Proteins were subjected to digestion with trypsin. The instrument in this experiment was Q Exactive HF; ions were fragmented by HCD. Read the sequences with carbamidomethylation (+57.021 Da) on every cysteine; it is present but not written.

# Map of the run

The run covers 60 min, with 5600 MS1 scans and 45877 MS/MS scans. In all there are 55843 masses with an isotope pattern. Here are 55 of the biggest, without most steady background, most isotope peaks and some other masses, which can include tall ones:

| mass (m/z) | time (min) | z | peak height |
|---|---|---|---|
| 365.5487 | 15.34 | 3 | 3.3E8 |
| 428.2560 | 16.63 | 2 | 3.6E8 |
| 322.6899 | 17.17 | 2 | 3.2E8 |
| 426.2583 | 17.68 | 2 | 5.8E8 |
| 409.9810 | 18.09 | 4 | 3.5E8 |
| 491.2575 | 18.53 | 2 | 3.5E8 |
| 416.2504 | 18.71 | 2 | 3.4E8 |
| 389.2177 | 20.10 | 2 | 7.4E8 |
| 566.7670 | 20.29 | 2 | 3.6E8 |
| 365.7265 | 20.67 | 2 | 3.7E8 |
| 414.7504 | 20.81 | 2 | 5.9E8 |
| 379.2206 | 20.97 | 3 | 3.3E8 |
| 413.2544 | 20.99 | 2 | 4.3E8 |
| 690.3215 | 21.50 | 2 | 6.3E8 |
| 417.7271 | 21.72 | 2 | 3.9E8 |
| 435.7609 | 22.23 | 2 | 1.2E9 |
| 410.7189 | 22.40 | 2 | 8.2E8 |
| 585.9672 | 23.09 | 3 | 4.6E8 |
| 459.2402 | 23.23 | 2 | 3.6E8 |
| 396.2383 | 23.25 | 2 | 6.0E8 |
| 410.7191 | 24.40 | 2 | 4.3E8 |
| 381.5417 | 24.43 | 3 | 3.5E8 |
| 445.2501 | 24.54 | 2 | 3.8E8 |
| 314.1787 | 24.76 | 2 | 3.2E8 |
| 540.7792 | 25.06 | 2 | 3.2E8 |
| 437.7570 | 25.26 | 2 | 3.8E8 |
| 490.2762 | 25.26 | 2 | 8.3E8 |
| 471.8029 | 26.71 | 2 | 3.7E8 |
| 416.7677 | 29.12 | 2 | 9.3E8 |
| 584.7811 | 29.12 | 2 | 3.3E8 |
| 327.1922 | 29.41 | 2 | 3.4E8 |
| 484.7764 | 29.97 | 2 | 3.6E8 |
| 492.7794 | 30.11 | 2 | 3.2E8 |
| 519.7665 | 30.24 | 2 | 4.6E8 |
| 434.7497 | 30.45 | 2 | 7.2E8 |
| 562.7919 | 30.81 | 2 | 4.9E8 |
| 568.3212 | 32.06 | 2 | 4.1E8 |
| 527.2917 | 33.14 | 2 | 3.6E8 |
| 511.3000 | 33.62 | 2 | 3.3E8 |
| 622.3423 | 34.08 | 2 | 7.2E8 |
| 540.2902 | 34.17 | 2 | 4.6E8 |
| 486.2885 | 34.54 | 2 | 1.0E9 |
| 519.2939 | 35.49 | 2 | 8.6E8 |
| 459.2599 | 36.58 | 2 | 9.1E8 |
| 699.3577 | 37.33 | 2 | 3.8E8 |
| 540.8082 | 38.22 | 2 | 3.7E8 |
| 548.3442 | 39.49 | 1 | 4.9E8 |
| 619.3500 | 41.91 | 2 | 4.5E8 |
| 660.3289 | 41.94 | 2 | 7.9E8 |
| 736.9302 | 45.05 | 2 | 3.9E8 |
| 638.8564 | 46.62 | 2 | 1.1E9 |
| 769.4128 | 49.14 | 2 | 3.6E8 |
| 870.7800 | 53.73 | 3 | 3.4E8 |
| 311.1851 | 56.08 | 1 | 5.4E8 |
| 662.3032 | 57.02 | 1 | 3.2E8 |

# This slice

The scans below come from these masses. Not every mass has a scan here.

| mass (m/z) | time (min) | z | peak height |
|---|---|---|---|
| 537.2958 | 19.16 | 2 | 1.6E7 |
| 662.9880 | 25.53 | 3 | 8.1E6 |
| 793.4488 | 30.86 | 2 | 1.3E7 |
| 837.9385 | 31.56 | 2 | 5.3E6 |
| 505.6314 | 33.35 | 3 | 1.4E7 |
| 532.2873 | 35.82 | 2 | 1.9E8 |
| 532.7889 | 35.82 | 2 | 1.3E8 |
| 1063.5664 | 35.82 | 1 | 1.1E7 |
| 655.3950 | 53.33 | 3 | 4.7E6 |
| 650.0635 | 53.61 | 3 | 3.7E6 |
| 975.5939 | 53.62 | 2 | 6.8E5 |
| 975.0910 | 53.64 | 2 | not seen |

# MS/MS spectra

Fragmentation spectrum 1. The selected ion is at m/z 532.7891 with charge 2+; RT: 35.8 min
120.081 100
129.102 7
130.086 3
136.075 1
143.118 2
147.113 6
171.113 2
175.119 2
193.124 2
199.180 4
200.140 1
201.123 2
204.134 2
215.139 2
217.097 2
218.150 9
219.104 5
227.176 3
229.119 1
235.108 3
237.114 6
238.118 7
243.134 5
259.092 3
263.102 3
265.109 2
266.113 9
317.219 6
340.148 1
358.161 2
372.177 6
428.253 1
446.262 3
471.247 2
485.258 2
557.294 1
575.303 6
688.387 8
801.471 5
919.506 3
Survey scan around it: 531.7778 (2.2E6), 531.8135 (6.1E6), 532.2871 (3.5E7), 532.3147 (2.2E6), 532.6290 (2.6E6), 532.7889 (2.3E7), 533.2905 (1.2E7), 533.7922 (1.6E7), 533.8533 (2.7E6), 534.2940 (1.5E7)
What each peak is: 120.081 (immonium F); 218.150 (y2); 688.387 (y6); 129.102 (y1-H2O); 372.177 (int LEE); 575.303 (y5); 147.113 (y1); 317.219 (y3); 243.134 (int LE); 801.471 (y7); 199.180 (int IL-CO); 446.262 (y4); 259.092 (int EE); 235.108 (a2); 130.086 (y1-NH3); 263.102 (b2); 227.176 (int IL); 143.118 (int VA-CO); 358.161 (int EEV); 171.113 (int VA); 201.123 (y2-NH3); 471.247 (int DILE); 215.139 (int LE-CO); 485.258 (int ILEE); 200.140 (y2-H2O); 340.148 (int EEV-H2O); 557.294 (y5-H2O); 229.119 (int DI); 428.253 (y4-H2O)
Proposed peptide: FDILEEVAK isolated at M+1
Chance of being right: 99%

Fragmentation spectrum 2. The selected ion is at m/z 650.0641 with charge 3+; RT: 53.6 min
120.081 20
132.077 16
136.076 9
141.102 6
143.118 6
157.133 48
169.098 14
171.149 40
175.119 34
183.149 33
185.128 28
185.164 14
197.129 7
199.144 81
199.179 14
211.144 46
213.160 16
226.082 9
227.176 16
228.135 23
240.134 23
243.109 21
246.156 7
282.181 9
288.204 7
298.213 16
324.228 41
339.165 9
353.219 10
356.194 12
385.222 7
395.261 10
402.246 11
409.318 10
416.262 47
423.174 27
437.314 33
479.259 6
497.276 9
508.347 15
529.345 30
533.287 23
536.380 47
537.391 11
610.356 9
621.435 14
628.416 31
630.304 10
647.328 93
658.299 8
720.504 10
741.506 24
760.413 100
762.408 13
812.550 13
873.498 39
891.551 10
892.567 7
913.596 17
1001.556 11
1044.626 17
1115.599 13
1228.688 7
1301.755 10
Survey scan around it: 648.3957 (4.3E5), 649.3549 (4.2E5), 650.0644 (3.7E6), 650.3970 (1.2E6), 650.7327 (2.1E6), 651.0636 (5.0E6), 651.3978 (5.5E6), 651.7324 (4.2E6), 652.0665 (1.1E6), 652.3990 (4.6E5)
What each peak is: 760.413 (y6); 647.328 (y5); 157.133 (a2); 536.380 (int PLLLV); 324.228 (int PLL); 873.498 (y7); 175.119 (y1); 437.314 (int PLLL); 185.128 (b2); 533.287 (y4); 508.347 (b5); 621.435 (b6); 1115.599 (y9); 356.194 (int LNQ); 1001.556 (y8); 402.246 (y3); 395.261 (b4); 720.504 (b7); 630.304 (y5-NH3); 282.181 (b3); 288.204 (y2); 385.222 (y3-NH3); 1228.688 (y10)
Proposed peptide: LAPLLLVLNQLINMNLR
Chance of being right: 99%

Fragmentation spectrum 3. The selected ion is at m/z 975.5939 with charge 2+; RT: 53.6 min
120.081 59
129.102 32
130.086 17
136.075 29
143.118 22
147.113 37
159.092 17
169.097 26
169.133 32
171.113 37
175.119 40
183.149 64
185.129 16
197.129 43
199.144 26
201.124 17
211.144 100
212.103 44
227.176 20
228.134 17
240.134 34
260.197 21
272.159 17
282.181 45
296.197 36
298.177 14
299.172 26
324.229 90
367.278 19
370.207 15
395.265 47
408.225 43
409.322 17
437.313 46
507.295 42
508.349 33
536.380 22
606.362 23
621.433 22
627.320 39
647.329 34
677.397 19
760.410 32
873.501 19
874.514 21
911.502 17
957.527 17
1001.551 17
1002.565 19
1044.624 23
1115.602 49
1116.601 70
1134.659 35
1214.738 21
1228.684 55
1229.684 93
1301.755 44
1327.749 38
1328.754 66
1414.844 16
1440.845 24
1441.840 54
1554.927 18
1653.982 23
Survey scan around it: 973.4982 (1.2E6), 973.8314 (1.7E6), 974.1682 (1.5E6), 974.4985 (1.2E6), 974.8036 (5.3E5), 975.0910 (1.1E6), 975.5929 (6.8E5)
What each peak is: 1229.684 (y10+i); 324.229 (int PLL); 1116.601 (y9+i); 1328.754 (y11+i); 1228.684 (y10); 1441.840 (y12+i); 1115.602 (y9); 395.265 (b4); 437.313 (int PLLL); 282.181 (b3); 175.119 (y1); 1327.749 (y11); 647.329 (y5); 508.349 (b5); 760.410 (y6); 1440.845 (y12); 621.433 (b6); 536.380 (int PLLLV); 873.501 (y7); 1001.551 (y8); 185.129 (b2)
Proposed peptide: LAPLLLVLNQLINMNLR isolated at M+2
Chance of being right: 99%

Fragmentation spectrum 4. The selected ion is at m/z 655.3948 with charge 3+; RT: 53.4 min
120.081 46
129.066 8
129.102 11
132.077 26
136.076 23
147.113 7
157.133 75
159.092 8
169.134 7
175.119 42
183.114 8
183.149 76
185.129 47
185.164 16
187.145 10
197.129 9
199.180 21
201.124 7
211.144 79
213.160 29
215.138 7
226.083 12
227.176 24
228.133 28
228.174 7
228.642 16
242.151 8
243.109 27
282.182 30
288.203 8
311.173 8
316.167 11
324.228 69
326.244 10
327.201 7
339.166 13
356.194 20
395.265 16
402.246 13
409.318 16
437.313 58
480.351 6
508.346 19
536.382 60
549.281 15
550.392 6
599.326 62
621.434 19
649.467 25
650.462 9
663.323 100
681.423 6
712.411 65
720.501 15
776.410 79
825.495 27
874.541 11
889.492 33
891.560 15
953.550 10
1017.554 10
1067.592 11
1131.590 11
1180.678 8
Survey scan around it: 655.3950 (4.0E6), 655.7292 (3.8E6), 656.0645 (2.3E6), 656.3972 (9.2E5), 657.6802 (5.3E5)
Compared with scan 2, the neutral mass is about 15.99 Da heavier. Shared peaks include that scan's b3, b4, b5, b6, b7, y1, y2 and y3. Moved by the same mass: scan 2's y4 to 549.281, y5 to 663.323, y6 to 776.410, y7 to 889.492, y8 to 1017.554.
What each peak is: 663.323 (y5); 776.410 (y6); 157.133 (a2); 324.228 (int PLL); 712.411 (y6-CH4SO); 599.326 (y5-CH4SO); 536.382 (int PLLLV); 437.313 (int PLLL); 185.129 (b2); 175.119 (y1); 889.492 (y7); 282.182 (b3); 825.495 (y7-CH4SO); 649.467 (int PLLLVL); 356.194 (int LNQ); 508.346 (b5); 621.434 (b6); 395.265 (b4); 720.501 (b7); 549.281 (y4); 402.246 (y3); 1131.590 (y9); 1067.592 (y9-CH4SO); 1017.554 (y8); 326.244 (int LLV); 953.550 (y8-CH4SO); 288.203 (y2); 1180.678 (y10-CH4SO); 327.201 (int VLN); 480.351 (a5)
Proposed peptide: LAPLLLVLNQLINM(ox)NLR
Chance of being right: 99%

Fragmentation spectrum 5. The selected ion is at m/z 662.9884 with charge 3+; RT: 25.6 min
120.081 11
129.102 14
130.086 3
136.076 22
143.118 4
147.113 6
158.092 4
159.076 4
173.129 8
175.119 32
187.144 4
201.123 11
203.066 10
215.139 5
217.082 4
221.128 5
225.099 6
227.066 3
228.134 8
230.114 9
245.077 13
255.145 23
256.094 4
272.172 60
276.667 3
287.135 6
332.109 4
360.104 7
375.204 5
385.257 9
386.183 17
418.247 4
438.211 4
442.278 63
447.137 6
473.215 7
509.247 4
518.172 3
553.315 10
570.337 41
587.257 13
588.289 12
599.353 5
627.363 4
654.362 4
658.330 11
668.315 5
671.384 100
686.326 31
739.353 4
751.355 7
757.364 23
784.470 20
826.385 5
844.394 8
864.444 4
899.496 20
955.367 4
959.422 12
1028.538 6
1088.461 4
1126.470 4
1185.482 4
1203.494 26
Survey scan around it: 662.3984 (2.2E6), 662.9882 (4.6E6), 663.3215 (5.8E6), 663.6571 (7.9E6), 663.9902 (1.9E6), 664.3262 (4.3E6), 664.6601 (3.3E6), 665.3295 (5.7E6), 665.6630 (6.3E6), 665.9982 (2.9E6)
What each peak is: 671.384 (y6); 442.278 (y4); 272.172 (y2); 570.337 (y5); 175.119 (y1); 686.326 (b7); 1203.494 (b12); 757.364 (b8); 255.145 (y2-NH3); 784.470 (y7); 899.496 (y8); 386.183 (b3); 245.077 (int DE); 587.257 (b6); 959.422 (b10); 658.330 (a7); 120.081 (immonium F); 203.066 (int SD); 553.315 (y5-NH3); 230.114 (int TQ); 385.257 (y3); 228.134 (int GVA); 844.394 (b9); 473.215 (b4); 360.104 (int DED); 447.137 (int SDED); 1028.538 (y9); 287.135 (int TQG); 225.099 (int HS); 826.385 (b9-H2O); 668.315 (b7-H2O); 221.128 (a2); 215.139 (int IT); 739.353 (b8-H2O); 158.092 (y1-NH3); 217.082 (int DE-CO); 1088.461 (b11); 1185.482 (b12-H2O); 159.076 (int AS); 332.109 (int SDE); 654.362 (y6-NH3); 187.144 (int IT-CO); 227.066 (int DE-H2O)
Proposed peptide: TFHSGGVASDEDITQGLPR
Chance of being right: 99%

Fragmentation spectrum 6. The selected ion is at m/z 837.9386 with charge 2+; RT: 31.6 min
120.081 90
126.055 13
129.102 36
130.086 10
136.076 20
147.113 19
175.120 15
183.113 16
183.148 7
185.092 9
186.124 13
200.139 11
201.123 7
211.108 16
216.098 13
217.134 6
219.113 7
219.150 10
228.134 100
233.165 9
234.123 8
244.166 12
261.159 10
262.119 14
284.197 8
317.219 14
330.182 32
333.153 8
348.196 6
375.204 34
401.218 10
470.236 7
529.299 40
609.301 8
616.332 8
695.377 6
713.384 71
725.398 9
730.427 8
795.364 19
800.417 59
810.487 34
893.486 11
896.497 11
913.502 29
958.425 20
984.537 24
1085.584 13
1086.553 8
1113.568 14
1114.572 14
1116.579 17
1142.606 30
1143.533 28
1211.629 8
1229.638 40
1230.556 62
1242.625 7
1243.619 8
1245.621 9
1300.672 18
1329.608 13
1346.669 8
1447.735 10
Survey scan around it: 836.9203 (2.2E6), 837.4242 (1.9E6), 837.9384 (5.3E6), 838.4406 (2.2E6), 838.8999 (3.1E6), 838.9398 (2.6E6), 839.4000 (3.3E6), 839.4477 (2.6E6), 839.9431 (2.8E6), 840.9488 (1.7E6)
What each peak is: 228.134 (b2); 120.081 (immonium F); 713.384 (y7); 800.417 (y8); 529.299 (y5); 1229.638 (y13); 129.102 (y1-H2O); 375.204 (b3); 1142.606 (y12); 913.502 (y9); 984.537 (y10); 147.113 (y1); 1300.672 (y14); 183.113 (int LS-H2O); 211.108 (b2-NH3); 317.219 (y3); 262.119 (int NF); 1085.584 (y11); 216.098 (int ASG); 200.139 (a2); 1447.735 (y15); 130.086 (y1-NH3); 185.092 (int SP); 234.123 (int NF-CO); 616.332 (y6); 1211.629 (y13-H2O); 201.123 (int LS); 219.113 (int FA); 695.377 (y7-H2O)
Proposed peptide: LNFASGTALSPSPDGLK
Chance of being right: 99%

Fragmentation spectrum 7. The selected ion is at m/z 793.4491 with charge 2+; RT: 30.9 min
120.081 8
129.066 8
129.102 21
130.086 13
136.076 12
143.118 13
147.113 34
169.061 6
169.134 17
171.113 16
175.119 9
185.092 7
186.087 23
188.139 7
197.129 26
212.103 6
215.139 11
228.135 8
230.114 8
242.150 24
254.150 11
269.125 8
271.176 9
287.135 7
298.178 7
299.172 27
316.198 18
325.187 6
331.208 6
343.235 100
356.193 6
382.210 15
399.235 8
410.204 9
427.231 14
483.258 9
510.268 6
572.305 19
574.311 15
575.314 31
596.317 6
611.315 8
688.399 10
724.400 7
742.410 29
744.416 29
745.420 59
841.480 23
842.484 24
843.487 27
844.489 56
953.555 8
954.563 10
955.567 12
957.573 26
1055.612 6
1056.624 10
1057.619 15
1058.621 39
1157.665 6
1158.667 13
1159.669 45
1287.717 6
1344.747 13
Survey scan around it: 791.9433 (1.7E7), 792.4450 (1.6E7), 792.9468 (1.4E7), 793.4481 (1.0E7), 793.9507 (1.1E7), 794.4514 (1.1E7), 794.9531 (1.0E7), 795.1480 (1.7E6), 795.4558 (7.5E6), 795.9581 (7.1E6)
What each peak is: 343.235 (y3); 844.489 (b9+3i); 1058.621 (y11+3i); 147.113 (y1); 742.410 (b8); 299.172 (b4); 843.487 (b9+2i); 842.484 (b9+i); 242.150 (b3); 841.480 (b9); 129.102 (y1-H2O); 572.305 (y6); 1057.619 (y11+2i); 427.231 (b5); 130.086 (y1-NH3); 955.567 (y10+i); 1056.624 (y11+i); 954.563 (y10); 410.204 (b5-NH3); 271.176 (a4); 611.315 (b7-H2O); 129.066 (b2); 228.135 (int GLG); 399.235 (a5); 269.125 (int GQT-H2O); 724.400 (b8-H2O); 287.135 (int GQT); 510.268 (b6-H2O); 1055.612 (y11); 356.193 (int GLGQ)
Proposed peptide: AGLGQTTIVGIGGDPVK isolated at M+3
Chance of being right: 99%

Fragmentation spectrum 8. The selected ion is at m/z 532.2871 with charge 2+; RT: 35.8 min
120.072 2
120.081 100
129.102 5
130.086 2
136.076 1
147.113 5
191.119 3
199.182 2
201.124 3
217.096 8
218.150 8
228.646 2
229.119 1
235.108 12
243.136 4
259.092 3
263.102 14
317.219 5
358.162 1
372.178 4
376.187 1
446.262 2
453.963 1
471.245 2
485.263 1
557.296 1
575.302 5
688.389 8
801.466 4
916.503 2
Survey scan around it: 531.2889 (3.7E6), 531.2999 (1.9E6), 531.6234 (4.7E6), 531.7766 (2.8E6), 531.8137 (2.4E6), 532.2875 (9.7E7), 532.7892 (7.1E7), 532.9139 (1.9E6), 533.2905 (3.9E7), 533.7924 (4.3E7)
What each peak is: 120.081 (immonium F); 263.102 (b2); 235.108 (a2); 688.389 (y6); 218.150 (y2); 147.113 (y1); 575.302 (y5); 317.219 (y3); 129.102 (y1-H2O); 372.178 (int LEE); 801.466 (y7); 243.136 (int LE); 259.092 (int EE); 201.124 (y2-NH3); 446.262 (y4); 916.503 (y8); 130.086 (y1-NH3); 471.245 (int DILE); 358.162 (int EEV); 557.296 (y5-H2O); 485.263 (int ILEE); 229.119 (int DI); 376.187 (b3)
Proposed peptide: FDILEEVAK
Chance of being right: 99%

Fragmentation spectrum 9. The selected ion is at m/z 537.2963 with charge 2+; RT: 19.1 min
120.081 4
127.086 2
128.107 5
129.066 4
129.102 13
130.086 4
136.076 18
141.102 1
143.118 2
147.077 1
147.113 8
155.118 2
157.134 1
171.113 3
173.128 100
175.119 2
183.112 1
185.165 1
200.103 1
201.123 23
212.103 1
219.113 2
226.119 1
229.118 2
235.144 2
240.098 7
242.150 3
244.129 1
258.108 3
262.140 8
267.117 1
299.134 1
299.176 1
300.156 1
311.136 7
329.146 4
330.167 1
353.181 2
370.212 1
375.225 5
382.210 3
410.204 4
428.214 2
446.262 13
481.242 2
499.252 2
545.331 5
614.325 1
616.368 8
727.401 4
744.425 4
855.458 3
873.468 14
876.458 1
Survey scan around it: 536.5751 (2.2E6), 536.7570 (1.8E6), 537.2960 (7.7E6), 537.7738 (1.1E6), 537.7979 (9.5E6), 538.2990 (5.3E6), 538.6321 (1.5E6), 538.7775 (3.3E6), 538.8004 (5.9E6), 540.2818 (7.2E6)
What each peak is: 173.128 (a2); 201.123 (b2); 873.468 (y8); 446.262 (y4); 129.102 (y1-H2O); 616.368 (y6); 262.140 (y2); 147.113 (y1); 311.136 (int EQA-H2O); 240.098 (int EQ-H2O); 375.225 (y3); 545.331 (y5); 329.146 (int EQA); 744.425 (y7); 130.086 (y1-NH3); 727.401 (y7-NH3); 258.108 (int EQ); 171.113 (int AV); 242.150 (int AVA); 855.458 (y8-H2O); 229.118 (int VE); 143.118 (int AV-CO); 428.214 (int VEQA); 330.167 (b3); 183.112 (b2-H2O); 200.103 (int QA); 300.156 (int ALD); 244.129 (y2-H2O); 370.212 (int QAVA)
Proposed peptide: TVEQAVALDK
Chance of being right: 99%

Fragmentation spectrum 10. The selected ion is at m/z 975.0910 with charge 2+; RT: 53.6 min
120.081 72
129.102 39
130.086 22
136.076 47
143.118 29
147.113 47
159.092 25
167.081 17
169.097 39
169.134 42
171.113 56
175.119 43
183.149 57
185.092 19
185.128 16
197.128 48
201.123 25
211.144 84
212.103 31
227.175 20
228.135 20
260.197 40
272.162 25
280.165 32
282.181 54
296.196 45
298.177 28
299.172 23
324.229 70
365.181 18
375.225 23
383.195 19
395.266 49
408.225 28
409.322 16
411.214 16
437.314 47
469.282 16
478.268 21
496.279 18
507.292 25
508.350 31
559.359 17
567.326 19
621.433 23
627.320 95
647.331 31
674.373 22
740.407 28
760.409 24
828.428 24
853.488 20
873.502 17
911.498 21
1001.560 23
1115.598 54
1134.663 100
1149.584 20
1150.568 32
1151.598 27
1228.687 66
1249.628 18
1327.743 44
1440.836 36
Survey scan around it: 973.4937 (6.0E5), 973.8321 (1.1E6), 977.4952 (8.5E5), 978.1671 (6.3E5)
What each peak is: 324.229 (int PLL); 1228.687 (y10); 1115.598 (y9); 282.181 (b3); 395.266 (b4); 437.314 (int PLLL); 1327.743 (y11); 175.119 (y1); 1440.836 (y12); 647.331 (y5); 508.350 (b5); 760.409 (y6); 621.433 (b6); 1001.560 (y8); 873.502 (y7); 185.128 (b2)
Proposed peptide: LAPLLLVLNQLINMNLR isolated at M+1
Chance of being right: 99%

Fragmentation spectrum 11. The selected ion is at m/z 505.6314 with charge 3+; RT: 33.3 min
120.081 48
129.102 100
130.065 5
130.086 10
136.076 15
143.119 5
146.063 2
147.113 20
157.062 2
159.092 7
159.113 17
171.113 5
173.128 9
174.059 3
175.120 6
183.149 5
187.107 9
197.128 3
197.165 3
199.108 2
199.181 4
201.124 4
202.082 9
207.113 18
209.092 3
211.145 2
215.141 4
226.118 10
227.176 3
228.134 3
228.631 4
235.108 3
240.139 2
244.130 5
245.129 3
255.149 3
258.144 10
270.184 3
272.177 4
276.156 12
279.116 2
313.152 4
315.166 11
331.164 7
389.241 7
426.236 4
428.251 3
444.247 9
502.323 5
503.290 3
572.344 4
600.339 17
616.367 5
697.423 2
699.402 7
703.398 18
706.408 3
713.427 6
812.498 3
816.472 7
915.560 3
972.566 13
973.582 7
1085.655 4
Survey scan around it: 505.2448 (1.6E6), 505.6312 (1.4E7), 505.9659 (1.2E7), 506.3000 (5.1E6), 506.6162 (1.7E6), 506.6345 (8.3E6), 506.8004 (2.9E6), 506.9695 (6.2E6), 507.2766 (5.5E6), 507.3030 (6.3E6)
What each peak is: 129.102 (y1-H2O); 147.113 (y1); 703.398 (y6); 159.113 (a2); 600.339 (b6); 972.566 (y9); 276.156 (y2); 315.166 (int ISN); 130.086 (y1-NH3); 258.144 (y2-H2O); 187.107 (b2); 444.247 (int SDKI); 331.164 (int SDK); 389.241 (y3); 699.402 (b7); 816.472 (y7); 502.323 (y4); 616.367 (y5); 1085.655 (y10); 313.152 (int SDK-H2O); 572.344 (a6); 812.498 (b8); 428.251 (int ISNL); 915.560 (y8)
Proposed peptide: VSDKIGVISNLLEK
Chance of being right: 99%

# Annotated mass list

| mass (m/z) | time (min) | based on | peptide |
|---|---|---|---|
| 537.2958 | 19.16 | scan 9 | TVEQAVALDK |
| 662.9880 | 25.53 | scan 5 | TFHSGGVASDEDITQGLPR |
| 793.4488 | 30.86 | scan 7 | AGLGQTTIVGIGGDPVK isolated at M+3 |
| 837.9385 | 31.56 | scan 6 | LNFASGTALSPSPDGLK |
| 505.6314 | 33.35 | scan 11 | VSDKIGVISNLLEK |
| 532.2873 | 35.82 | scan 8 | FDILEEVAK |
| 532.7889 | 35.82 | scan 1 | FDILEEVAK isolated at M+1 |
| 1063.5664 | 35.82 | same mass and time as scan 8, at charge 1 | FDILEEVAK |
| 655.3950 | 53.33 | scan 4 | LAPLLLVLNQLINM(ox)NLR |
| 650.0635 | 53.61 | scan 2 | LAPLLLVLNQLINMNLR |
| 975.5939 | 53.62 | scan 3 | LAPLLLVLNQLINMNLR isolated at M+2 |
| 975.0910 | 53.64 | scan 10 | LAPLLLVLNQLINMNLR isolated at M+1 |